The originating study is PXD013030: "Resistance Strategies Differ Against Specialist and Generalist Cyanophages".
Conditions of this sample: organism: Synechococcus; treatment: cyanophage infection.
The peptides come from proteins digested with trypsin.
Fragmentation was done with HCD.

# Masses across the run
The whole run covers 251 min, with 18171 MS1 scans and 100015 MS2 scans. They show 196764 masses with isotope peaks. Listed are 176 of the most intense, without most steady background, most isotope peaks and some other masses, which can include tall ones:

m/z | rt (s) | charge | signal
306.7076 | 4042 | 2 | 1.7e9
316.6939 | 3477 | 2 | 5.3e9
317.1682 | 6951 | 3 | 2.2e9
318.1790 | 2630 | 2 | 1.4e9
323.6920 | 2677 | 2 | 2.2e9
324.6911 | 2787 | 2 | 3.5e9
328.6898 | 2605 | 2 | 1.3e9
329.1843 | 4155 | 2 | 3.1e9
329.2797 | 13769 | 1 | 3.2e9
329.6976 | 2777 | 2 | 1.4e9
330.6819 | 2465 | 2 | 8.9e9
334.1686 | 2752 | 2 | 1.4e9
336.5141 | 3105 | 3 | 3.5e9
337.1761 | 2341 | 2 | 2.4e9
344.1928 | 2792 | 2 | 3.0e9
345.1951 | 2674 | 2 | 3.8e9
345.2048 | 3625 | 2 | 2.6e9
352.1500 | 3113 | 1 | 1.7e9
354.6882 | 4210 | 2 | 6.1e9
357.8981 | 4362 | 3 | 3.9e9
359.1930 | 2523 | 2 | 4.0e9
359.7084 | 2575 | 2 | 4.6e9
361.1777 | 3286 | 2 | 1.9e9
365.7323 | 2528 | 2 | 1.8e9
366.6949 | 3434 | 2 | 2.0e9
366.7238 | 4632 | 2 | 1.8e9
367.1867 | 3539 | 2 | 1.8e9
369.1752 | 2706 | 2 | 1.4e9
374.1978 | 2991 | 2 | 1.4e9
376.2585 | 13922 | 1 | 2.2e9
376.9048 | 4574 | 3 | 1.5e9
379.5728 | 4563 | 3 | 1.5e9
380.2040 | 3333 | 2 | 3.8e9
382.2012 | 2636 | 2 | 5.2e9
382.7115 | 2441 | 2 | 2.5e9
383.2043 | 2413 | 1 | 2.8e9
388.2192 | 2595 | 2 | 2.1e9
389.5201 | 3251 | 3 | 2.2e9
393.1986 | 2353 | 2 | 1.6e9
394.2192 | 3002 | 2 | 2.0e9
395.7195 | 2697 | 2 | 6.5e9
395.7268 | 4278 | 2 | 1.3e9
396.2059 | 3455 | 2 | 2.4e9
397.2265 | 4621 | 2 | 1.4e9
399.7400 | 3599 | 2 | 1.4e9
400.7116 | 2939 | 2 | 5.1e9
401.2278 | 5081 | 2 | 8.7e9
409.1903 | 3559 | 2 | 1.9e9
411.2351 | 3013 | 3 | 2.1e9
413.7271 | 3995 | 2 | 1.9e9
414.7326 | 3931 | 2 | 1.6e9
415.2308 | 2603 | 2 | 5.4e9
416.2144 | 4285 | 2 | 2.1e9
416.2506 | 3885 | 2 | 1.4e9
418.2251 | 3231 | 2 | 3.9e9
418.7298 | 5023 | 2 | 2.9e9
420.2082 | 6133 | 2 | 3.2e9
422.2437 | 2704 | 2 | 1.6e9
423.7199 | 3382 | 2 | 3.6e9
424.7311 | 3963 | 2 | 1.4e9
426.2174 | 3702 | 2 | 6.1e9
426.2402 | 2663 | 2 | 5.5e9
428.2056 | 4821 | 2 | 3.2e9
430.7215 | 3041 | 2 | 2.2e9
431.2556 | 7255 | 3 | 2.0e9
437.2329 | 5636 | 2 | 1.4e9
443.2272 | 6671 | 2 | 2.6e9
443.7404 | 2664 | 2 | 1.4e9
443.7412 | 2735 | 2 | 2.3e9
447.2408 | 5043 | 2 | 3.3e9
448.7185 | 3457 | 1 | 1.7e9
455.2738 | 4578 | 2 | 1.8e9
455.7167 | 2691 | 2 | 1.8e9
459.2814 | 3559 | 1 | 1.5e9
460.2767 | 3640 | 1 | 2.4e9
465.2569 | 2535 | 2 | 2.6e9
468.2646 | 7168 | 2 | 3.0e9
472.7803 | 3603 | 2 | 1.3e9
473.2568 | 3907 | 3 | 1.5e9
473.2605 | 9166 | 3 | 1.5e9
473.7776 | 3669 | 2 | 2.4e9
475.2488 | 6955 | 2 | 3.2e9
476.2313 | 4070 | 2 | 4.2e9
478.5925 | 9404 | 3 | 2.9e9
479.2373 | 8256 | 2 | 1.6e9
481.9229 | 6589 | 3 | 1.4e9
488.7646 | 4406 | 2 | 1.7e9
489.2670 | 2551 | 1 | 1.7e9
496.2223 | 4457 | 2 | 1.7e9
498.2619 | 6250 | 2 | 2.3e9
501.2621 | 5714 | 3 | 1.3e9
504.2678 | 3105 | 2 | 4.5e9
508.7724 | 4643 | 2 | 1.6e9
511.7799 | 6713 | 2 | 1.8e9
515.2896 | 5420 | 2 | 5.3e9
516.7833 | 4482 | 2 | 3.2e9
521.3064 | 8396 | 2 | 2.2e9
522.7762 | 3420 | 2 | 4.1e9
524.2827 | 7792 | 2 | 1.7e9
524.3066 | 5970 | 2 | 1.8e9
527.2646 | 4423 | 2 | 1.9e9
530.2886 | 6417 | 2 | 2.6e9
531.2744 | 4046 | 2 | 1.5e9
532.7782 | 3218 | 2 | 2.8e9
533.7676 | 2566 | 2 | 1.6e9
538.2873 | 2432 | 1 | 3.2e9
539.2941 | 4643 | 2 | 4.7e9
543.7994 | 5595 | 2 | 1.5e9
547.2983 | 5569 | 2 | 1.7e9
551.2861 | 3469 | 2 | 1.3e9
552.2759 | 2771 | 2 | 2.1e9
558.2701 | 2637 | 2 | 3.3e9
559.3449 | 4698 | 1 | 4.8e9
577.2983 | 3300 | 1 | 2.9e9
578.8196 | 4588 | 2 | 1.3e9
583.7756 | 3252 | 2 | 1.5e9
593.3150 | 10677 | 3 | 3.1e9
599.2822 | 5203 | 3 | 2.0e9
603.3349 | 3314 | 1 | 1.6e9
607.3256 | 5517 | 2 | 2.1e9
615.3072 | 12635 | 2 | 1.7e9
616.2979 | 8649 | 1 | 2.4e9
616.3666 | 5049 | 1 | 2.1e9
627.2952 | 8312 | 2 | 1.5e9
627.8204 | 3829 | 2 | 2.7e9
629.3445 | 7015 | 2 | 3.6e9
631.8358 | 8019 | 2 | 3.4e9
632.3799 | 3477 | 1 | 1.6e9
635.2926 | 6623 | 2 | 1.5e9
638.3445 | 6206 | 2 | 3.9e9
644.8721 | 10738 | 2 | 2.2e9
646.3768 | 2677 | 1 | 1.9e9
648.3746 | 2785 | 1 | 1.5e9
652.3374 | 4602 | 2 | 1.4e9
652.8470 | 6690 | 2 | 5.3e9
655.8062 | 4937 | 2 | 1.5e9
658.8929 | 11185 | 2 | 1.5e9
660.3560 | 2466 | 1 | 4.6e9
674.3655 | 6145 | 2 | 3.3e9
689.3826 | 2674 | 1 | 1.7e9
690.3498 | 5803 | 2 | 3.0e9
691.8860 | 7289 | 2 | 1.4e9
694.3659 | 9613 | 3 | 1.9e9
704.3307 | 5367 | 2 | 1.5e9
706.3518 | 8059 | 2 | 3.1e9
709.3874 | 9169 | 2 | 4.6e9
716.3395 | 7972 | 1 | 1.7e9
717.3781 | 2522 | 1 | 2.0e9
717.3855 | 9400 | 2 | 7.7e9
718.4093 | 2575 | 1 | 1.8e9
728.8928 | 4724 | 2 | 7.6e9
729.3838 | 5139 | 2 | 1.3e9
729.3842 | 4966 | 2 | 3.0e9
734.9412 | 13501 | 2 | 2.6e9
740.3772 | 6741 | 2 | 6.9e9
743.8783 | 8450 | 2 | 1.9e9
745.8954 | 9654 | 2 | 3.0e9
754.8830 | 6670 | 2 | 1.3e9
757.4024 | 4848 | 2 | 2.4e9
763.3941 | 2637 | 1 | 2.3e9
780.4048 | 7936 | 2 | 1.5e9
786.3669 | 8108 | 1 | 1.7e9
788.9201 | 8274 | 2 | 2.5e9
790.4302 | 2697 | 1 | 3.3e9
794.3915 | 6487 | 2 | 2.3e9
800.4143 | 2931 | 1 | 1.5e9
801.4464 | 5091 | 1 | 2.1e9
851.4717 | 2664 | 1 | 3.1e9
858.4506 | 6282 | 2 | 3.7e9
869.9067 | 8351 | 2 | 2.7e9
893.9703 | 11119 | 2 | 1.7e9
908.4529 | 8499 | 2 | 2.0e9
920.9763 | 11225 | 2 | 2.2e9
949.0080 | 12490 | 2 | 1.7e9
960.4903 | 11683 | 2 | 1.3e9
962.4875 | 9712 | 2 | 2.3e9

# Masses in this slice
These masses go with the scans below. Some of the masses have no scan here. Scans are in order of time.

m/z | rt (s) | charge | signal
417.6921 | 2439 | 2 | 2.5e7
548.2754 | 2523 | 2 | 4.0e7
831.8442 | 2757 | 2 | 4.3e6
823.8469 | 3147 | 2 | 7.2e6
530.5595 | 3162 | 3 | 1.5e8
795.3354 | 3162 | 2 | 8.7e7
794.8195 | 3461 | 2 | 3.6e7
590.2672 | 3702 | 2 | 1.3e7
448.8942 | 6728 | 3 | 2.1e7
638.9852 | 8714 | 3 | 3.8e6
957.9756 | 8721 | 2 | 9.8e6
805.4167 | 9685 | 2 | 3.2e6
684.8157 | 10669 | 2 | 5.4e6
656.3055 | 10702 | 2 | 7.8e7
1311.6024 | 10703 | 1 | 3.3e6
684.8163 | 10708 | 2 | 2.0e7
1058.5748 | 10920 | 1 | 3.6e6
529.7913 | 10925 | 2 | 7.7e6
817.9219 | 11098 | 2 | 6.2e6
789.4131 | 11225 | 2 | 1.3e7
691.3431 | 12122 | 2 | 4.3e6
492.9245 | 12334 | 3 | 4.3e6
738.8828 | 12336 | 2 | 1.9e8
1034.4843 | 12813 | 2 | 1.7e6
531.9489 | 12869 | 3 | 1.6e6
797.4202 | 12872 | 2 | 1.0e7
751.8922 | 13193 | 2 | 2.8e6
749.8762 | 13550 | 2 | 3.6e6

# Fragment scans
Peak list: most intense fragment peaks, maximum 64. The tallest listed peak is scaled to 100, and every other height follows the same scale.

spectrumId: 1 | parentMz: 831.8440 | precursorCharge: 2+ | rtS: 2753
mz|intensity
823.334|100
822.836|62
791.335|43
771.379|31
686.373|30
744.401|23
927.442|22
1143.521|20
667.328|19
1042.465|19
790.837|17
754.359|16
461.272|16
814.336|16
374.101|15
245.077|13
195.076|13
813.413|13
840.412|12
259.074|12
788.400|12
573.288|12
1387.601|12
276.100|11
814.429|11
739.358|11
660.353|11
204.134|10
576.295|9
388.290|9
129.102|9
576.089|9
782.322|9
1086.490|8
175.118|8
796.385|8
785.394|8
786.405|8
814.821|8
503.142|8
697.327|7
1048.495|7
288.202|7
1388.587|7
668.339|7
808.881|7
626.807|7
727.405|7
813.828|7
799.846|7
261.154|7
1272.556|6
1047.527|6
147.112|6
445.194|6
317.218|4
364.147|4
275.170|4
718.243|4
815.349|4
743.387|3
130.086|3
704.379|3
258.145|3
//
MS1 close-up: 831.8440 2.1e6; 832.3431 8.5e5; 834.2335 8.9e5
Explained peaks: 129.102 (y1-H2O) | 130.086 (y1-NH3) | 147.112 (y1) | 245.077 (int(DE)) | 258.145 (y2-H2O) | 259.074 (b2-NH3) | 276.100 (b2) | 374.101 (b3-NH3) | 461.272 (y3) | 503.142 (b4-NH3) | 576.295 (y4) | 718.243 (b6-H2O) | 739.358 (y5) | 799.846 (p-CH4SO^2+) | 822.836 (p-H2O^2+) | 823.334 (p-NH3^2+) | 840.412 (y6) | 927.442 (y7) | 1042.465 (y8) | 1143.521 (y9) | 1272.556 (y10) | 1387.601 (y11)
Leading candidate: QM(+15.99)DETDSTYDK(+57.02)EK
Conf.: 0.65
Alternative assignments: QM(+15.99)DETDSTYDKE(+57.02)K (prob. 0.05); something else (prob. 0.30)
The peaks do not settle the modification site.

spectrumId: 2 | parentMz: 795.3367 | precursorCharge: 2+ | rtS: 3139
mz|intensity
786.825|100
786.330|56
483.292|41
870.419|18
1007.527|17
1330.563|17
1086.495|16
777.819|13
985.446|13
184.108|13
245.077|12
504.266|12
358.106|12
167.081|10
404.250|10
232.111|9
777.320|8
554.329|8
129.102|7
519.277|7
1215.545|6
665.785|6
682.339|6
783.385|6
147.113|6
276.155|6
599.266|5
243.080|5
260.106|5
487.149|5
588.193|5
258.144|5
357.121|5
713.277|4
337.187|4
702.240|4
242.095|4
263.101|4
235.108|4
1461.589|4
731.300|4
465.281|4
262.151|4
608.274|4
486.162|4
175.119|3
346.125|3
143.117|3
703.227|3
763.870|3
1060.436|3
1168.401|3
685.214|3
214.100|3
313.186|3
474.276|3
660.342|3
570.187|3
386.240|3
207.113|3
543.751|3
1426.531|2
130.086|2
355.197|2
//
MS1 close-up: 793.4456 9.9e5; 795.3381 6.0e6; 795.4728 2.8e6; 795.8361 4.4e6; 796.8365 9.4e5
Explained peaks: 129.102 (y1-H2O) | 130.086 (y1-NH3) | 147.113 (y1) | 232.111 (a2) | 242.095 (b2-H2O) | 243.080 (b2-NH3) | 245.077 (int(DE)) | 258.144 (y2-H2O) | 260.106 (b2) | 276.155 (y2) | 346.125 (int(DET)) | 357.121 (b3-H2O) | 358.106 (b3-NH3) | 386.240 (y3-H2O) | 404.250 (y3) | 486.162 (b4-H2O) | 487.149 (b4-NH3) | 519.277 (y4) | 543.751 (y9^2+) | 588.193 (b5-NH3) | 599.266 (y10-H2O^2+) | 608.274 (y10^2+) | 665.785 (y11^2+) | 682.339 (y5) | 702.240 (b6-H2O) | 703.227 (b6-NH3) | 713.277 (b12-H2O^2+) | 731.300 (y12^2+) | 783.385 (y6) | 786.330 (p-H2O^2+) | 786.825 (p-NH3^2+) | 870.419 (y7) | 985.446 (y8) | 1086.495 (y9) | 1168.401 (b10-H2O) | 1215.545 (y10) | 1330.563 (y11) | 1426.531 (b12-NH3) | 1461.589 (y12)
Leading candidate: QMDETDSTYDKEK
Conf.: 0.99

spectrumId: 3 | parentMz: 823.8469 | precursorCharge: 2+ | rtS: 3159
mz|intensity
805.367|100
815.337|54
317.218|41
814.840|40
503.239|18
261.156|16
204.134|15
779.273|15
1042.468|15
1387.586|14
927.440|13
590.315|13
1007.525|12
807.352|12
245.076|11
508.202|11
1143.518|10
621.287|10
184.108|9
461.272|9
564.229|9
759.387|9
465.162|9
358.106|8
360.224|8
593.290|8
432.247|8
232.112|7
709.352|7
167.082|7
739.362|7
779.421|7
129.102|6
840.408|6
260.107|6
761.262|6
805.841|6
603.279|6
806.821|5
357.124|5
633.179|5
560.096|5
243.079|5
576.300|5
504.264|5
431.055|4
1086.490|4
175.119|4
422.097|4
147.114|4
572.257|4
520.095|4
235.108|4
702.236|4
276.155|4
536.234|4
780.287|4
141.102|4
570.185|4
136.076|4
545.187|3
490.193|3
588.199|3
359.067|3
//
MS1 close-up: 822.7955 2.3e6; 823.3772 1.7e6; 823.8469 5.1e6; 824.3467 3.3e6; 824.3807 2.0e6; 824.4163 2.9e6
Relative to scan 2, this peptide measures about 57.02 Da heavier. The peaks in common include scan 2's b2, y1 and y2. Shifted by that mass: that scan's y3 to 461.272, y4 to 576.300, y5 to 739.362, y6 to 840.408, y7 to 927.440.
Explained peaks: 129.102 (y1-H2O) | 136.076 (imm Y) | 147.114 (y1) | 232.112 (a2) | 243.079 (b2-NH3) | 260.107 (b2) | 276.155 (y2) | 357.124 (b3-H2O) | 358.106 (b3-NH3) | 461.272 (y3) | 572.257 (y9^2+) | 576.300 (y4) | 588.199 (b5-NH3) | 702.236 (b6-H2O) | 739.362 (y5) | 814.840 (p-H2O^2+) | 815.337 (p-NH3^2+) | 840.408 (y6) | 927.440 (y7) | 1042.468 (y8) | 1143.518 (y9) | 1387.586 (y11)
Leading candidate: QMDETDSTYDK(+57.02)EK
Conf.: 0.70
Alternative assignments: something else (prob. 0.30)

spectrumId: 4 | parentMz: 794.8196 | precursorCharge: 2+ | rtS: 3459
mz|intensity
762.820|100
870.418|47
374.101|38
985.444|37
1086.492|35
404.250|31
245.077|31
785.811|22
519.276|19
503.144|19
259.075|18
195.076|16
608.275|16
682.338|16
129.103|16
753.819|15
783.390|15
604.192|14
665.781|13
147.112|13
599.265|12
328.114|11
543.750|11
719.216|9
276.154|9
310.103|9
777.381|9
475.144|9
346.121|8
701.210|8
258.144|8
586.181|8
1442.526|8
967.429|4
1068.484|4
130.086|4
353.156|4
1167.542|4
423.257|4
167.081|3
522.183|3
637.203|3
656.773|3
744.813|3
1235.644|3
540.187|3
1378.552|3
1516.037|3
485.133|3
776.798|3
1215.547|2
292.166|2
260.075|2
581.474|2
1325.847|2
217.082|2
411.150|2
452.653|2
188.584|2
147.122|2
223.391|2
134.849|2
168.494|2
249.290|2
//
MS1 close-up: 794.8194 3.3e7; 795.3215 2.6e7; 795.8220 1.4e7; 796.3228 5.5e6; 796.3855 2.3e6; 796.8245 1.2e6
Against scan 2, this peptide measures about 1.03 Da lighter. Recurring here: scan 2's y6, y7, y8, y9, y9^2+, y10, y10^2+ and y11^2+. Shifted by that mass: that scan's b2 to 259.075.
Explained peaks: 129.103 (y1-H2O) | 130.086 (y1-NH3) | 147.112 (y1) | 195.076 (b2-CH4SO) | 217.082 (int(TD)) | 245.077 (int(DE)) | 258.144 (y2-H2O) | 259.075 (b2) | 276.154 (y2) | 310.103 (b3-CH4SO) | 328.114 (int(DET-H2O)) | 346.121 (int(DET)) | 374.101 (b3) | 404.250 (y3) | 485.133 (b4-H2O) | 503.144 (b4) | 519.276 (y4) | 543.750 (y9^2+) | 586.181 (b5-H2O) | 599.265 (y10-H2O^2+) | 604.192 (b5) | 608.275 (y10^2+) | 656.773 (y11-H2O^2+) | 665.781 (y11^2+) | 682.338 (y5) | 701.210 (b6-H2O) | 719.216 (b6) | 762.820 (p-CH4SO^2+) | 783.390 (y6) | 785.811 (p-H2O^2+) | 870.418 (y7) | 967.429 (y8-H2O) | 985.444 (y8) | 1068.484 (y9-H2O) | 1086.492 (y9) | 1215.547 (y10) | 1442.526 (b12)
Leading candidate: (-17.03)-QM(+15.99)DETDSTYDKEK
Conf.: 0.99

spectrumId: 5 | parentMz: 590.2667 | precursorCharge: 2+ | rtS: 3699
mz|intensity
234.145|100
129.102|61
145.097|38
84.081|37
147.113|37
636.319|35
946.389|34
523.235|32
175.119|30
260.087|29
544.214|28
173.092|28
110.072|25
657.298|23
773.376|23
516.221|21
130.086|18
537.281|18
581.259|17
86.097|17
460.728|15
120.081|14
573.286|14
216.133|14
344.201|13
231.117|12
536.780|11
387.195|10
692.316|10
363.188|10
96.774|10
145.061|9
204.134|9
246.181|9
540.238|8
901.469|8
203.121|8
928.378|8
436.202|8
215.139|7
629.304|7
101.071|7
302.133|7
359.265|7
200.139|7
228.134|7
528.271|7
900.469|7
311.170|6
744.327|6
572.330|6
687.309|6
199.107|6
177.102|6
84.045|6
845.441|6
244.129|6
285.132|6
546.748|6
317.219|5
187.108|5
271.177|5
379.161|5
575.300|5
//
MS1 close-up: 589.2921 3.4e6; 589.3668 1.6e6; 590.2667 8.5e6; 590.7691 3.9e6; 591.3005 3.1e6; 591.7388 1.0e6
Explained peaks: 84.081 (imm K-NH3) | 86.097 (imm L/I) | 110.072 (imm H) | 120.081 (imm F) | 129.102 (y1-H2O) | 130.086 (y1-NH3) | 145.061 (b2) | 147.113 (y1) | 216.133 (y2-H2O) | 234.145 (y2) | 260.087 (b3) | 285.132 (int(FH)) | 387.195 (y7^2+) | 436.202 (y4) | 460.728 (y8^2+) | 516.221 (a5) | 523.235 (y5) | 544.214 (b5) | 546.748 (y10^2+) | 581.259 (p-H2O^2+) | 629.304 (a6) | 636.319 (y6) | 657.298 (b6) | 744.327 (b7) | 773.376 (y7) | 928.378 (b9-H2O) | 946.389 (b9)
Leading candidate: SGDFHLSSDSK
Conf.: 0.99

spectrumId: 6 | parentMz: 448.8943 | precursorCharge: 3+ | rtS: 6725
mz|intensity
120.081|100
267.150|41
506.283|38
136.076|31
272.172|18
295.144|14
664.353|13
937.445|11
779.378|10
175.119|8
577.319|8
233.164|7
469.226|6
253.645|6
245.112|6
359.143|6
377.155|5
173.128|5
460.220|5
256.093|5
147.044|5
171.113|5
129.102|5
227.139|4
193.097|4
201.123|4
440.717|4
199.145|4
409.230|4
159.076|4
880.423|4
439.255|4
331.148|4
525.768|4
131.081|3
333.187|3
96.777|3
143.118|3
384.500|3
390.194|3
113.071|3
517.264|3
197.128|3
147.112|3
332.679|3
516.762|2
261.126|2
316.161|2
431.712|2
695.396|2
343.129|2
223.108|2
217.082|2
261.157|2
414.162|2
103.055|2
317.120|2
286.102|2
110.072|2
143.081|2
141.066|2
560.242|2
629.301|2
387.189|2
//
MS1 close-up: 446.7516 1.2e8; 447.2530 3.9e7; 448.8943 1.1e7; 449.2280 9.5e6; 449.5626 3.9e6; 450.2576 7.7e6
Explained peaks: 110.072 (imm H) | 120.081 (imm F) | 131.081 (int(GT-CO)) | 141.066 (int(GT-H2O)) | 143.118 (int(LG-CO)) | 159.076 (int(GT)) | 171.113 (int(LG)) | 175.119 (y1) | 217.082 (int(TD)) | 233.164 (int(FL-CO)) | 253.645 (y4^2+) | 261.157 (int(FL)) | 267.150 (a2) | 272.172 (y2) | 295.144 (b2) | 332.679 (y6^2+) | 387.189 (int(LGTD)) | 390.194 (y7^2+) | 409.230 (y3) | 431.712 (y8-H2O^2+) | 440.717 (y8^2+) | 460.220 (y9-H2O^2+) | 469.226 (y9^2+) | 506.283 (y4) | 516.762 (y10-H2O^2+) | 517.264 (y10-H2O^2+ iso1) | 525.768 (y10^2+) | 577.319 (y5) | 664.353 (y6) | 779.378 (y7) | 880.423 (y8) | 937.445 (y9)
Leading candidate: FFLGTDSAPHPR
Conf.: 0.99

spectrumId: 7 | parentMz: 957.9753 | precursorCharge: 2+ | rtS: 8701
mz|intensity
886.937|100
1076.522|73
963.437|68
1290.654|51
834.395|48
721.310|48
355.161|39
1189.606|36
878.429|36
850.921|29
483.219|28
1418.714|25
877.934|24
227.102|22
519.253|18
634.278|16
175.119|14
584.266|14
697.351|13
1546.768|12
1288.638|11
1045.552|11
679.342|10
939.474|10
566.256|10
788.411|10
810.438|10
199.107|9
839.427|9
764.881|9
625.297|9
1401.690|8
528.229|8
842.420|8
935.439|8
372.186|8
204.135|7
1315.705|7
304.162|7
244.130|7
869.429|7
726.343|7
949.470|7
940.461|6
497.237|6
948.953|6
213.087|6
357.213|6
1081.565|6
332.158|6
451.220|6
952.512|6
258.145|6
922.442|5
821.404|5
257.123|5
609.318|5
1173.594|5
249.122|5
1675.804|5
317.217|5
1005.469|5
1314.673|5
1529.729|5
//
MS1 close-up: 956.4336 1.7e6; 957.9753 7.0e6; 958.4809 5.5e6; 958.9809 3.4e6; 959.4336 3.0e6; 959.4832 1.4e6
Explained peaks: 175.119 (y1) | 199.107 (int(PE-CO)) | 227.102 (int(PE)) | 257.123 (int(QQ)) | 304.162 (y2) | 355.161 (int(PEQ)) | 483.219 (int(PEQQ)) | 497.237 (b5) | 519.253 (y4) | 584.266 (int(PEQQT)) | 625.297 (b6) | 634.278 (y5) | 697.351 (int(PEQQTL)) | 721.310 (y6) | 726.343 (b7) | 764.881 (y13-H2O^2+) | 834.395 (y7) | 839.427 (b8) | 877.934 (y15-H2O^2+) | 878.429 (y15-NH3^2+) | 886.937 (y15^2+) | 952.512 (b9) | 963.437 (y8) | 1076.522 (y9) | 1189.606 (y10) | 1290.654 (y11) | 1401.690 (y12-NH3) | 1418.714 (y12) | 1546.768 (y13) | 1675.804 (y14)
Leading candidate: AAPEQQTLLELSDTNER
Conf.: 0.99

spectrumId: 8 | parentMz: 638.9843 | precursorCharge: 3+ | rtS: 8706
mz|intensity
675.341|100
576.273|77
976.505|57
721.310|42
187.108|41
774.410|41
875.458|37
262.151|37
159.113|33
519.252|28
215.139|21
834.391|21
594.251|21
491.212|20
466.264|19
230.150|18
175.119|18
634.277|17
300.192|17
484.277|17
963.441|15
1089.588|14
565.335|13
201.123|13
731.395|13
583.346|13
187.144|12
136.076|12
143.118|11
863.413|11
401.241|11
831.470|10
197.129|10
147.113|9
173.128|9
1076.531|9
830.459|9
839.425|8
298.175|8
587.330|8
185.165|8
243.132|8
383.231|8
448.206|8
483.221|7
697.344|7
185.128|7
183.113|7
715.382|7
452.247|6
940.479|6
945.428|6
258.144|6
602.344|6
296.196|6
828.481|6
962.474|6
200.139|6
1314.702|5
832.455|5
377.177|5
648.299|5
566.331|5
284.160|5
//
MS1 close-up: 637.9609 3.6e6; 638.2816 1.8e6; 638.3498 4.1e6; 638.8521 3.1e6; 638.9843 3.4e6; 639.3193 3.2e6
The same neutral mass as scan 7, in a different charge state and at about the same time. Shared peaks include that scan's b8, y1, y4, y5, y6, y7, y8 and y9.
Explained peaks: 175.119 (y1) | 519.252 (y4) | 634.277 (y5) | 721.310 (y6) | 834.391 (y7) | 839.425 (b8) | 945.428 (y8-H2O) | 963.441 (y8) | 1076.531 (y9)
Leading candidate: AAPEQQTLLELSDTNER
Conf.: 0.90

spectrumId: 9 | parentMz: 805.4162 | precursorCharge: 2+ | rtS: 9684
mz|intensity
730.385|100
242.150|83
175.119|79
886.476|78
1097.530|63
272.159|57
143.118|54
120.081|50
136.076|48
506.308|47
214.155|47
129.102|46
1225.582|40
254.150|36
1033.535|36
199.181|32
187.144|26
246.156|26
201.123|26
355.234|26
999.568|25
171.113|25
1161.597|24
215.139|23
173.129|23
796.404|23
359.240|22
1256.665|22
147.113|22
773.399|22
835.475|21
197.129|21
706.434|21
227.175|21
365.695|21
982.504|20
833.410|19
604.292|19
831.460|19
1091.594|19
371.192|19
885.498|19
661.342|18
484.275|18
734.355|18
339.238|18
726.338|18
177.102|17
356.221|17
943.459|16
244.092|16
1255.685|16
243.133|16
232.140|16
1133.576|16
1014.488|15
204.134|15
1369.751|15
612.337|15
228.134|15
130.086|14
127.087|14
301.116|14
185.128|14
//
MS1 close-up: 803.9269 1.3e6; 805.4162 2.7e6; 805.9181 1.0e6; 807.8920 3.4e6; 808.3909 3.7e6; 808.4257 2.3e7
Explained peaks: 120.081 (imm F) | 143.118 (a2) | 171.113 (b2) | 175.119 (y1) | 246.156 (y2) | 254.150 (b3-H2O) | 272.159 (b3) | 359.240 (y3) | 506.308 (y4) | 604.292 (y10-H2O^2+) | 796.404 (p-H2O^2+) | 835.475 (y7) | 982.504 (y8) | 1033.535 (y9-CH4SO) | 1097.530 (y9) | 1161.597 (y10-CH4SO) | 1225.582 (y10)
Leading candidate: LGTLQDM(+15.99)ETVFLAR
Conf.: 0.99

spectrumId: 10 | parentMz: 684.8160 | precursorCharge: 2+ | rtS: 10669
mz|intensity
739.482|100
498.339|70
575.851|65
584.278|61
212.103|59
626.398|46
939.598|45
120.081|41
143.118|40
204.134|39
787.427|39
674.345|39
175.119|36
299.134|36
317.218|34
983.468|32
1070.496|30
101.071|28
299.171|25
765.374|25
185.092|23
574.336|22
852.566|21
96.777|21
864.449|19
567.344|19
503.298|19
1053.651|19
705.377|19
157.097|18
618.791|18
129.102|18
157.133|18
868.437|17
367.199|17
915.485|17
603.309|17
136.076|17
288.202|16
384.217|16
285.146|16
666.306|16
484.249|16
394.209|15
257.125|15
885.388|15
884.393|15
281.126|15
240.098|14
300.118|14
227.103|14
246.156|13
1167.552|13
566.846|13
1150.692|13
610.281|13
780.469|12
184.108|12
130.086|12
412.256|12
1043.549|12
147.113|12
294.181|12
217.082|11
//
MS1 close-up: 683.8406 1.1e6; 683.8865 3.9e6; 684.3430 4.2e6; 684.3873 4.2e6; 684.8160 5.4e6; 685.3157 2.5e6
Explained peaks: no ion series assigned
Leading candidate: unassigned

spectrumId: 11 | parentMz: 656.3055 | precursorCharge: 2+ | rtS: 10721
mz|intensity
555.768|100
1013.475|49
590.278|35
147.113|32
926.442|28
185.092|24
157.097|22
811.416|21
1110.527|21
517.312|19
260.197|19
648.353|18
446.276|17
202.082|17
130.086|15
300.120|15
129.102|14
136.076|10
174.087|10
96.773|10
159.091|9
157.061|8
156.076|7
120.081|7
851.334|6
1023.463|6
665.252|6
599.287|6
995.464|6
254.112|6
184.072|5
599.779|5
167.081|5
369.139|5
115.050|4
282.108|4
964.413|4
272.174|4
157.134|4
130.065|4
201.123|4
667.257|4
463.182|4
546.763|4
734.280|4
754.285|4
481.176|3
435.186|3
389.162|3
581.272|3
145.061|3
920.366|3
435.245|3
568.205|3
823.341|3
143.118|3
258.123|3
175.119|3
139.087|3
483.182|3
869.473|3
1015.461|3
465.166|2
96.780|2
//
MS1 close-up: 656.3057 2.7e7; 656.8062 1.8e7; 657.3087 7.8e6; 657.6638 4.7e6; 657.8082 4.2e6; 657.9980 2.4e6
Explained peaks: 115.050 (b2) | 129.102 (y1-H2O) | 130.086 (y1-NH3) | 136.076 (imm Y) | 145.061 (int(GS)) | 147.113 (y1) | 157.097 (int(SP-CO)) | 159.091 (imm W) | 167.081 (int(SP-H2O)) | 174.087 (a3) | 184.072 (b3-H2O) | 185.092 (int(SP)) | 202.082 (b3) | 258.123 (int(AW)) | 260.197 (y2) | 282.108 (int(PSD-H2O)) | 300.120 (int(PSD)) | 389.162 (int(MAW)) | 446.276 (y3) | 463.182 (int(PSDY)) | 481.176 (int(DYMA)) | 483.182 (b6-H2O) | 517.312 (y4) | 546.763 (y9-H2O^2+) | 555.768 (y9^2+) | 590.278 (y10-H2O^2+) | 599.287 (y10^2+) | 648.353 (y5) | 811.416 (y6) | 926.442 (y7) | 995.464 (y8-H2O) | 1013.475 (y8) | 1110.527 (y9)
Leading candidate: GGSPSDYMAWLK
Conf.: 0.99

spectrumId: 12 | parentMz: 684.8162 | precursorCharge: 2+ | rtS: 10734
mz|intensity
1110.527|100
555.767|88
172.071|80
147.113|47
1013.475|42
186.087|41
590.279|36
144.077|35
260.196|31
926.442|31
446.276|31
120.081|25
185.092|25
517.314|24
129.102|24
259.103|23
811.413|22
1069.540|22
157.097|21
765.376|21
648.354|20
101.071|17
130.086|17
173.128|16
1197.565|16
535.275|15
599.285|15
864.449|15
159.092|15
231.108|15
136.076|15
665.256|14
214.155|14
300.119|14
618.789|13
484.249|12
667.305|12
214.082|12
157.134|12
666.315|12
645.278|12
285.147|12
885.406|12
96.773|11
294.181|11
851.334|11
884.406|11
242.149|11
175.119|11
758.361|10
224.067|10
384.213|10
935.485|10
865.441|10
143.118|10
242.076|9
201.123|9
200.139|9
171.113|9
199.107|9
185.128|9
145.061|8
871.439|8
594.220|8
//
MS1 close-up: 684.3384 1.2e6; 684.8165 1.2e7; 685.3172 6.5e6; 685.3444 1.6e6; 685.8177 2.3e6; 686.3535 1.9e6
Compared with scan 11, the neutral mass is about 57.02 Da heavier. Shared peaks include that scan's y4, y5, y6, y7, y8, y9, y9^2+ and y10^2+. Shifted by that mass: scan 11's b2 to 172.071, b3 to 259.103.
Explained peaks: 129.102 (y1-H2O) | 130.086 (y1-NH3) | 136.076 (imm Y) | 144.077 (a2) | 145.061 (int(GS)) | 147.113 (y1) | 157.097 (int(SP-CO)) | 159.092 (imm W) | 172.071 (b2) | 185.092 (int(SP)) | 231.108 (a3) | 259.103 (b3) | 260.196 (y2) | 300.119 (int(PSD)) | 446.276 (y3) | 517.314 (y4) | 555.767 (y9^2+) | 590.279 (y10-H2O^2+) | 594.220 (int(PSDYM)) | 599.285 (y10^2+) | 618.789 (y11-H2O^2+) | 648.354 (y5) | 665.256 (int(PSDYMA)) | 811.413 (y6) | 926.442 (y7) | 1013.475 (y8) | 1110.527 (y9) | 1197.565 (y10)
Leading candidate: (+57.02)-GGSPSDYMAWLK
Conf.: 0.70
Alternative assignments: something else (prob. 0.30)

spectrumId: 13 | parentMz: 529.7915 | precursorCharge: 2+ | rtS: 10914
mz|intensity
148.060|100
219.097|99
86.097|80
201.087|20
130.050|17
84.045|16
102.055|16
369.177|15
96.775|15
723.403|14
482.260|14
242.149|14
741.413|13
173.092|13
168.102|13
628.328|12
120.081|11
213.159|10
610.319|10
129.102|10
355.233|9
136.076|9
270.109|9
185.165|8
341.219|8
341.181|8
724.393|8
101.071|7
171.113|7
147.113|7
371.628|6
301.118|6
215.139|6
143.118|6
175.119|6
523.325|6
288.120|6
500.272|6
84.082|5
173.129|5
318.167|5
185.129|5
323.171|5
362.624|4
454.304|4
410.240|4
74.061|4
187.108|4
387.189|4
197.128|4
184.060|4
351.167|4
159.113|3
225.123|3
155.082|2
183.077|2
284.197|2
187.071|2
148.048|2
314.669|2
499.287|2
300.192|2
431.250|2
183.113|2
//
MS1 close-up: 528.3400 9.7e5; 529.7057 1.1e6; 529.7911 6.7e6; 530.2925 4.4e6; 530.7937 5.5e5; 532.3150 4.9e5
Explained peaks: 84.045 (imm E-H2O) | 86.097 (imm L/I) | 101.071 (imm Q) | 102.055 (a1) | 130.050 (y1-H2O) | 143.118 (int(VA-CO)) | 148.060 (y1) | 159.113 (int(SV-CO)) | 171.113 (int(VA)) | 173.092 (a2) | 183.077 (b2-H2O) | 185.165 (int(VL-CO)) | 187.108 (int(SV)) | 201.087 (b2) | 213.159 (int(VL)) | 219.097 (y2) | 242.149 (int(LQ)) | 270.109 (b3-H2O) | 284.197 (int(LVA)) | 288.120 (b3) | 300.192 (int(SVL)) | 318.167 (y3) | 341.219 (int(VLQ)) | 355.233 (int(LQL)) | 369.177 (b4-H2O) | 387.189 (b4) | 431.250 (y4) | 454.304 (int(VLQL)) | 482.260 (b5-H2O) | 500.272 (b5) | 610.319 (b6-H2O) | 628.328 (b6) | 723.403 (b7-H2O) | 724.393 (b7-NH3) | 741.413 (b7)
Leading candidate: EASVLQLVAE
Conf.: 0.99

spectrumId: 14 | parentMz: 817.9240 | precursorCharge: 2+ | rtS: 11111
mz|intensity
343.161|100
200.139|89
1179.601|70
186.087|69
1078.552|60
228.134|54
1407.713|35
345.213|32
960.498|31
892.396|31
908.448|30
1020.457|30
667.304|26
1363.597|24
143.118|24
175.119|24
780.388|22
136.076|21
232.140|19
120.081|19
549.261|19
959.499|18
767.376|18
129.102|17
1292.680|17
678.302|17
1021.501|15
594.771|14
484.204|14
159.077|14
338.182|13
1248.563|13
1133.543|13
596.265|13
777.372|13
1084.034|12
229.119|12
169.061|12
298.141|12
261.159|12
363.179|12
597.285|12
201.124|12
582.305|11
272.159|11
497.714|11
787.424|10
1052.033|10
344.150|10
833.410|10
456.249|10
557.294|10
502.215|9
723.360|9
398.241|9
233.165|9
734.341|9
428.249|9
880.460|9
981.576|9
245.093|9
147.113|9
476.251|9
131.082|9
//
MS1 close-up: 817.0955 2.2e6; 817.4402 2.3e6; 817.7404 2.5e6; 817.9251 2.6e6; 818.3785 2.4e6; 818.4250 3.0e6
Explained peaks: 131.082 (int(TG-CO)) | 136.076 (imm Y) | 159.077 (int(TG)) | 175.119 (y1) | 200.139 (a2) | 201.124 (int(LD-CO)) | 228.134 (b2) | 229.119 (int(LD)) | 272.159 (int(LTG)) | 338.182 (y2) | 343.161 (b3) | 428.249 (a4) | 456.249 (b4) | 557.294 (b5) | 596.265 (y4) | 667.304 (y5) | 780.388 (y6) | 908.448 (y7) | 1078.552 (y9) | 1179.601 (y10) | 1292.680 (y11) | 1407.713 (y12)
Leading candidate: (+57.02)-GLDLTGLQIAEEYR
Conf.: 0.35
Alternative assignments: (+57.02)-GLDITGLQIAEEYR (prob. 0.35); something else (prob. 0.30)
Leucine and isoleucine cannot be told apart here.

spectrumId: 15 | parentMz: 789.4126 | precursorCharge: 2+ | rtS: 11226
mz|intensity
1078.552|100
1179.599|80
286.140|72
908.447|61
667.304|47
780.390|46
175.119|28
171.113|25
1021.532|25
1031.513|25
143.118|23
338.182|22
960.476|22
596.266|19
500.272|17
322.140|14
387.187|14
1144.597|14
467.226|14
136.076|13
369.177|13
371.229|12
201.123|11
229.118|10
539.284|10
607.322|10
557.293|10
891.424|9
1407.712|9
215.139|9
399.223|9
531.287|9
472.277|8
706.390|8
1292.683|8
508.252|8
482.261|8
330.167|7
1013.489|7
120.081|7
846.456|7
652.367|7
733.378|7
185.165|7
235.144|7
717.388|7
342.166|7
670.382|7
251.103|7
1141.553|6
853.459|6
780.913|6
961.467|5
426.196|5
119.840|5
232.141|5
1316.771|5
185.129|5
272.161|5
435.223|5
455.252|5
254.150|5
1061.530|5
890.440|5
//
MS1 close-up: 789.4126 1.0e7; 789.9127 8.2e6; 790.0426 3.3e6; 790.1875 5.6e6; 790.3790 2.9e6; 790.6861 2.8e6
Explained peaks: 136.076 (imm Y) | 143.118 (a2) | 171.113 (b2) | 175.119 (y1) | 185.129 (int(IA)) | 201.123 (int(LD-CO)) | 215.139 (int(LT)) | 229.118 (int(LD)) | 254.150 (int(LTG-H2O)) | 272.161 (int(LTG)) | 286.140 (b3) | 330.167 (int(DLT)) | 338.182 (y2) | 371.229 (a4) | 387.187 (int(DLTG)) | 399.223 (b4) | 467.226 (y3) | 472.277 (a5) | 482.261 (b5-H2O) | 500.272 (b5) | 539.284 (b6-H2O) | 557.293 (b6) | 596.266 (y4) | 652.367 (b7-H2O) | 667.304 (y5) | 670.382 (b7) | 780.390 (y6) | 890.440 (y7-H2O) | 891.424 (y7-NH3) | 908.447 (y7) | 1021.532 (y8) | 1061.530 (y9-NH3) | 1078.552 (y9) | 1179.599 (y10) | 1292.683 (y11) | 1407.712 (y12)
Leading candidate: GLDLTGLQIAEEYR
Conf.: 0.50
Alternative assignments: GLDITGLQIAEEYR (prob. 0.50)
Leucine and isoleucine cannot be told apart here.

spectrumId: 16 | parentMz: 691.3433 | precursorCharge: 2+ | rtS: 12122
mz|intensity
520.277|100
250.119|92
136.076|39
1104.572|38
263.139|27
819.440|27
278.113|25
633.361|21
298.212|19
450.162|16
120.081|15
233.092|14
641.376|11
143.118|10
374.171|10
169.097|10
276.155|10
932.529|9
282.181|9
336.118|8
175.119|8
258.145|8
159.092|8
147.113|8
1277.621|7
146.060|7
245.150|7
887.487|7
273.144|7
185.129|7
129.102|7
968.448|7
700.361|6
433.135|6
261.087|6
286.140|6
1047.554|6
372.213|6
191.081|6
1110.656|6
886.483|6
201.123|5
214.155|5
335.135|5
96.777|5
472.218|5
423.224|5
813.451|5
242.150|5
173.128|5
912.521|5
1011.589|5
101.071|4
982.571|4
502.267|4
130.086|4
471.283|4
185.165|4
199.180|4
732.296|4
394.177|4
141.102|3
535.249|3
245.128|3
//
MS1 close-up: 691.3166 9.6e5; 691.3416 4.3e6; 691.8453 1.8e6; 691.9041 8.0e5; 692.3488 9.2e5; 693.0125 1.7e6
Explained peaks: 120.081 (imm F) | 129.102 (y1-H2O) | 130.086 (y1-NH3) | 136.076 (imm Y) | 147.113 (y1) | 159.092 (imm W) | 245.128 (int(PF)) | 250.119 (a2) | 258.145 (y2-H2O) | 261.087 (b2-NH3) | 276.155 (y2) | 278.113 (b2) | 286.140 (int(GDI)) | 335.135 (b3) | 336.118 (int(YGD)) | 374.171 (int(PFE)) | 423.224 (y3) | 433.135 (b4-NH3) | 450.162 (b4) | 472.218 (int(GDIW)) | 502.267 (y4-H2O) | 520.277 (y4) | 633.361 (y5) | 732.296 (b6-NH3) | 819.440 (y6) | 932.529 (y7) | 1047.554 (y8) | 1104.572 (y9)
Leading candidate: NYGDIWLPFEK
Conf.: 0.99

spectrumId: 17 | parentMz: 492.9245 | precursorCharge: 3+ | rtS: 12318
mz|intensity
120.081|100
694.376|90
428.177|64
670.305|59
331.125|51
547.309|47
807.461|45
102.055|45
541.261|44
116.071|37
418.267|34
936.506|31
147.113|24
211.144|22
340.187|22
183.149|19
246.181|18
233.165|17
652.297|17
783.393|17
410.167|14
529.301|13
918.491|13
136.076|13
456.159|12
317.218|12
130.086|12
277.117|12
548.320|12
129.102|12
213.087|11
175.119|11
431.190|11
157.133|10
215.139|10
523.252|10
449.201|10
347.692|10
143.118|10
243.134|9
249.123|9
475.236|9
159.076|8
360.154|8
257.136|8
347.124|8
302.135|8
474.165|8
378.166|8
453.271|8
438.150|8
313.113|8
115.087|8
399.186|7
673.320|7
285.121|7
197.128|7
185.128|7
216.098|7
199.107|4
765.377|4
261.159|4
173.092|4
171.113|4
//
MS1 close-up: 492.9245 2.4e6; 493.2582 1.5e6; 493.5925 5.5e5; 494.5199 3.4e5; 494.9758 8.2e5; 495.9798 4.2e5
Explained peaks: 102.055 (imm E) | 120.081 (imm F) | 129.102 (y1-H2O) | 130.086 (y1-NH3) | 143.118 (int(AV-CO)) | 147.113 (y1) | 159.076 (b2) | 171.113 (int(AV)) | 173.092 (int(TA)) | 183.149 (int(PL-CO)) | 211.144 (int(PL)) | 213.087 (int(DP)) | 215.139 (int(LE-CO)) | 216.098 (b3) | 233.165 (int(LF-CO)) | 243.134 (int(LE)) | 246.181 (y2) | 249.123 (int(FE-CO)) | 261.159 (int(LF)) | 277.117 (int(FE)) | 302.135 (int(ETA)) | 313.113 (b4-H2O) | 317.218 (y3) | 331.125 (b4) | 340.187 (int(PLE)) | 347.692 (y6^2+) | 360.154 (int(FET-H2O)) | 378.166 (int(FET)) | 410.167 (b5-H2O) | 418.267 (y4) | 428.177 (b5) | 449.201 (int(FETA)) | 453.271 (int(PLEL)) | 523.252 (b6-H2O) | 529.301 (y5-H2O) | 541.261 (b6) | 547.309 (y5) | 652.297 (b7-H2O) | 670.305 (b7) | 694.376 (y6) | 765.377 (b8-H2O) | 783.393 (b8) | 807.461 (y7) | 918.491 (y8-H2O) | 936.506 (y8)
Leading candidate: TGGDPLELFETAVK
Conf.: 0.99

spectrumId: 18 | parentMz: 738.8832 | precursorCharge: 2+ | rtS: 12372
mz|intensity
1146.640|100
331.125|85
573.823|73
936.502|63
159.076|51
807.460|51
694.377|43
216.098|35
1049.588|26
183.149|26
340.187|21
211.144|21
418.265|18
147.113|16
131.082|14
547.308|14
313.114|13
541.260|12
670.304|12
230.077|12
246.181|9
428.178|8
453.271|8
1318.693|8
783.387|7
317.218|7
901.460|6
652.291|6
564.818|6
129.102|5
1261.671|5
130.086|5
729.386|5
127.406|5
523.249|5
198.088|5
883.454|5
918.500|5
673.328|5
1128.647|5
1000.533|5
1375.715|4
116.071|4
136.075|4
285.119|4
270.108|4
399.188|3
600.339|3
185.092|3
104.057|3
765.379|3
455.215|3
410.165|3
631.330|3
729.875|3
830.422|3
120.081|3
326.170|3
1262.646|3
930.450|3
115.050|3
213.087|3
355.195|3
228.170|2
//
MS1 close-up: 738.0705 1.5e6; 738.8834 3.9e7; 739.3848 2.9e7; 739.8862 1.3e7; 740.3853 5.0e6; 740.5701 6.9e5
The same neutral mass as scan 17, at another charge. Shared peaks include scan 17's y1, y2, y3, y4, y5, y6, y7 and y8.
Explained peaks: 115.050 (int(GG)) | 120.081 (imm F) | 129.102 (y1-H2O) | 130.086 (y1-NH3) | 131.082 (a2) | 147.113 (y1) | 159.076 (b2) | 183.149 (int(PL-CO)) | 185.092 (int(DP-CO)) | 198.088 (b3-H2O) | 211.144 (int(PL)) | 213.087 (int(DP)) | 216.098 (b3) | 228.170 (y2-H2O) | 230.077 (int(GGD)) | 246.181 (y2) | 270.108 (int(GDP)) | 313.114 (b4-H2O) | 317.218 (y3) | 326.170 (int(DPL)) | 331.125 (b4) | 340.187 (int(PLE)) | 410.165 (b5-H2O) | 418.265 (y4) | 428.178 (b5) | 453.271 (int(PLEL)) | 455.215 (int(DPLE)) | 523.249 (b6-H2O) | 541.260 (b6) | 547.308 (y5) | 564.818 (y10-H2O^2+) | 573.823 (y10^2+) | 600.339 (int(PLELF)) | 652.291 (b7-H2O) | 670.304 (b7) | 694.377 (y6) | 729.386 (int(PLELFE)) | 729.875 (p-H2O^2+) | 765.379 (b8-H2O) | 783.387 (b8) | 807.460 (y7) | 918.500 (y8-H2O) | 930.450 (b9) | 936.502 (y8) | 1049.588 (y9) | 1146.640 (y10) | 1261.671 (y11) | 1318.693 (y12) | 1375.715 (y13)
Leading candidate: TGGDPLELFETAVK
Conf.: 0.99

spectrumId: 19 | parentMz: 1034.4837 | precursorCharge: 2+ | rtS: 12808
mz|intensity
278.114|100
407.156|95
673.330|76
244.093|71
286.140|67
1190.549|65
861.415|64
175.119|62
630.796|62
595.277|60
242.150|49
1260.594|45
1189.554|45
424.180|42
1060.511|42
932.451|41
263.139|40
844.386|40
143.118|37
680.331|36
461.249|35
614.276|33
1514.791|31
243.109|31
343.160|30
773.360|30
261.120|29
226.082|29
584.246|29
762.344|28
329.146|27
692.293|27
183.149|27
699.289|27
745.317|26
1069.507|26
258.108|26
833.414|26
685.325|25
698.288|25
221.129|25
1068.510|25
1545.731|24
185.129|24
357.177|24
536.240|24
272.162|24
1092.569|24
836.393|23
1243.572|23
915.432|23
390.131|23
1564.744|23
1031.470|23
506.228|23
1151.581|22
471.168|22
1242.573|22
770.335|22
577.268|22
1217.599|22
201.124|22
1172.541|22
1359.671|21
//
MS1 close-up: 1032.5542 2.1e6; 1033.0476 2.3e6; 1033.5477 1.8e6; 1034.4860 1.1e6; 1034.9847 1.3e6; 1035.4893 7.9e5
Explained peaks: 185.129 (b2) | 242.150 (b3) | 243.109 (y2-H2O) | 244.093 (y2-NH3) | 258.108 (int(QE)) | 261.120 (y2) | 263.139 (int(VY)) | 278.114 (int(NY)) | 286.140 (int(AVD)) | 329.146 (int(AQE)) | 343.160 (int(DQV)) | 357.177 (int(AVDA)) | 407.156 (y3-NH3) | 424.180 (y3) | 506.228 (y4-NH3) | 577.268 (y5-NH3) | 692.293 (y6-NH3) | 745.317 (b7-NH3) | 762.344 (b7) | 833.414 (a8) | 844.386 (b8-NH3) | 861.415 (b8) | 915.432 (b9-NH3) | 932.451 (b9) | 1060.511 (b10) | 1189.554 (b11) | 1190.549 (b11 iso1) | 1242.573 (b12-H2O) | 1243.572 (b12-NH3) | 1260.594 (b12) | 1359.671 (b13) | 1545.731 (b15)
Leading candidate: LAGNYDQVAQEAVDAVYNQ
Conf.: 0.99

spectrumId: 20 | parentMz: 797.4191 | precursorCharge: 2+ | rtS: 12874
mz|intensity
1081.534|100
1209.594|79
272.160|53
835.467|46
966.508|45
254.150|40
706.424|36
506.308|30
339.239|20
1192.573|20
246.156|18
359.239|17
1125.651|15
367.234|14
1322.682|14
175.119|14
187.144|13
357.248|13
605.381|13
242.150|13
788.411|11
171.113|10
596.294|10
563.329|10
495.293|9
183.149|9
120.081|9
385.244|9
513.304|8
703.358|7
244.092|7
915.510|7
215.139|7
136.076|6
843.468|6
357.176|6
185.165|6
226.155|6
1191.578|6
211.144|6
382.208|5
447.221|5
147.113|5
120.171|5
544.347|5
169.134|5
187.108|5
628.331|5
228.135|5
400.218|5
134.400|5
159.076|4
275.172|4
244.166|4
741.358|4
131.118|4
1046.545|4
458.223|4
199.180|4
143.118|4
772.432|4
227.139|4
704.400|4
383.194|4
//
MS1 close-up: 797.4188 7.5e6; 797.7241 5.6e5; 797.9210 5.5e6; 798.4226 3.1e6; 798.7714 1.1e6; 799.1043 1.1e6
Against scan 9, the neutral mass is about 15.99 Da lighter. Recurring here: that scan's b2, b3, y1, y2, y3, y4 and y7. Moved by the same mass: scan 9's y8 to 966.508, y9 to 1081.534, y10 to 1209.594.
Explained peaks: 120.081 (imm F) | 143.118 (a2) | 159.076 (int(GT)) | 171.113 (b2) | 175.119 (y1) | 187.144 (int(TL-CO)) | 215.139 (int(TL)) | 242.150 (int(LQ)) | 244.092 (int(QD)) | 244.166 (a3) | 246.156 (y2) | 254.150 (b3-H2O) | 272.160 (b3) | 357.176 (int(LQD)) | 357.248 (a4) | 359.239 (y3) | 367.234 (b4-H2O) | 385.244 (b4) | 400.218 (int(GTLQ)) | 458.223 (int(TLQD)) | 495.293 (b5-H2O) | 506.308 (y4) | 513.304 (b5) | 596.294 (y10-H2O^2+) | 605.381 (y5) | 628.331 (b6) | 703.358 (y12-H2O^2+) | 706.424 (y6) | 741.358 (b7-H2O) | 788.411 (p-H2O^2+) | 835.467 (y7) | 966.508 (y8) | 1081.534 (y9) | 1191.578 (y10-H2O) | 1192.573 (y10-NH3) | 1209.594 (y10) | 1322.682 (y11)
Leading candidate: LGTLQDMETVFLAR
Conf.: 0.99

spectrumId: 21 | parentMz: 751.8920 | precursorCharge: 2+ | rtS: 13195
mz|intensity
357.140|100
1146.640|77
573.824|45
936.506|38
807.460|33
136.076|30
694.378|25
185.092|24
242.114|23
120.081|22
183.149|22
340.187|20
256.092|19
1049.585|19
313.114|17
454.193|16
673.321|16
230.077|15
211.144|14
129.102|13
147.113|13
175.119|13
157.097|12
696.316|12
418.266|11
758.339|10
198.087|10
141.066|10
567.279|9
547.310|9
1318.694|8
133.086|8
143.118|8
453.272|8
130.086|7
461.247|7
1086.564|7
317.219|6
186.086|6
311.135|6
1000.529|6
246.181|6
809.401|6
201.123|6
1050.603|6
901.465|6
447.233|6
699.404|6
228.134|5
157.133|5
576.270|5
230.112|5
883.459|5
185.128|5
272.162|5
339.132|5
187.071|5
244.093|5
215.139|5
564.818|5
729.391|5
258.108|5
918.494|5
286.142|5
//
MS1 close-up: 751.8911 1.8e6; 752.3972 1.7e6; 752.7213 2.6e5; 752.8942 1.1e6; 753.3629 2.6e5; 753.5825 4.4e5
Compared with scan 18, this peptide measures about 26.02 Da heavier. Shared peaks include scan 18's y5, y6, y7, y8, y9, y10, y10^2+ and y12. Moved by the same mass: that scan's b2 to 185.092, b3 to 242.114, b4 to 357.140, b5 to 454.193, b6 to 567.279.
Explained peaks: 120.081 (imm F) | 129.102 (y1-H2O) | 130.086 (y1-NH3) | 147.113 (y1) | 157.097 (a2) | 183.149 (int(PL-CO)) | 185.092 (b2) | 211.144 (int(PL)) | 230.077 (int(GGD)) | 242.114 (b3) | 246.181 (y2) | 272.162 (int(TAV)) | 317.219 (y3) | 339.132 (b4-H2O) | 340.187 (int(PLE)) | 357.140 (b4) | 418.266 (y4) | 453.272 (int(PLEL)) | 454.193 (b5) | 547.310 (y5) | 564.818 (y10-H2O^2+) | 567.279 (b6) | 573.824 (y10^2+) | 694.378 (y6) | 696.316 (b7) | 807.460 (y7) | 809.401 (b8) | 918.494 (y8-H2O) | 936.506 (y8) | 1049.585 (y9) | 1146.640 (y10) | 1318.694 (y12)
Leading candidate: (+26.02)-TGGDPLELFETAVK
Conf.: 0.85
Alternative assignments: something else (prob. 0.15)

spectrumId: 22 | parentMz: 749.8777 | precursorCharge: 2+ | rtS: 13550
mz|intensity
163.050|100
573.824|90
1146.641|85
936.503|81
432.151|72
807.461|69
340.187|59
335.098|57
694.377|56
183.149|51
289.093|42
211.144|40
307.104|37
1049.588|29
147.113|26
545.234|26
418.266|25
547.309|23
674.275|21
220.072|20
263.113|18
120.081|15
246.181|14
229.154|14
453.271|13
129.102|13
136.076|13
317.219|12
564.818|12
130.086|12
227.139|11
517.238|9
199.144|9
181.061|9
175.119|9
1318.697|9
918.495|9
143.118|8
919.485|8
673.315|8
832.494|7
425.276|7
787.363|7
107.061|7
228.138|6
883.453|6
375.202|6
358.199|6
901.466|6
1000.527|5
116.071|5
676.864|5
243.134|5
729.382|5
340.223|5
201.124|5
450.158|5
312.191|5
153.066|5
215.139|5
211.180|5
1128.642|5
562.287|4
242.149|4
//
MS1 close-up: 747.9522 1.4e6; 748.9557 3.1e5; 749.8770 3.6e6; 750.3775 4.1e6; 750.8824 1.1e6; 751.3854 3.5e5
Explained peaks: no ion series assigned
Leading candidate: unassigned

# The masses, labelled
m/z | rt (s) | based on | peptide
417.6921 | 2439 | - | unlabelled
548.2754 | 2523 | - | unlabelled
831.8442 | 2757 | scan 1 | QM(+15.99)DETDSTYDK(+57.02)EK (uncertain)
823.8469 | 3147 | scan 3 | QMDETDSTYDK(+57.02)EK (uncertain)
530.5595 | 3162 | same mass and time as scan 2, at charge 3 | QMDETDSTYDKEK
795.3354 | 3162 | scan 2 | QMDETDSTYDKEK
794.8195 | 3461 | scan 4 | (-17.03)-QM(+15.99)DETDSTYDKEK
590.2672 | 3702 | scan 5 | SGDFHLSSDSK
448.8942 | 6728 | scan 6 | FFLGTDSAPHPR
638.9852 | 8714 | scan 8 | AAPEQQTLLELSDTNER
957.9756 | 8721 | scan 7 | AAPEQQTLLELSDTNER
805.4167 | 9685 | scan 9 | LGTLQDM(+15.99)ETVFLAR
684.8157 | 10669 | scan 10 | unlabelled
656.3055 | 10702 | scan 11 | GGSPSDYMAWLK
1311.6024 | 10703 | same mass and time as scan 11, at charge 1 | GGSPSDYMAWLK
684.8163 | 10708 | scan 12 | (+57.02)-GGSPSDYMAWLK (uncertain)
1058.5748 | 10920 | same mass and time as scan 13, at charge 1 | EASVLQLVAE
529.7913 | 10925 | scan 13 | EASVLQLVAE
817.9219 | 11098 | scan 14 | (+57.02)-GLDLTGLQIAEEYR (only a guess)
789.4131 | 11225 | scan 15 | GLDLTGLQIAEEYR (I or L uncertain)
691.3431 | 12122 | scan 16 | NYGDIWLPFEK
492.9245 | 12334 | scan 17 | TGGDPLELFETAVK
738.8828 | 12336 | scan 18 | TGGDPLELFETAVK
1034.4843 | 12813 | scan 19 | LAGNYDQVAQEAVDAVYNQ
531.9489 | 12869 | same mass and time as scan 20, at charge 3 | LGTLQDMETVFLAR
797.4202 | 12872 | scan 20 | LGTLQDMETVFLAR
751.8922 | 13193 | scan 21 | (+26.02)-TGGDPLELFETAVK
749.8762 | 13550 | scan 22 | unlabelled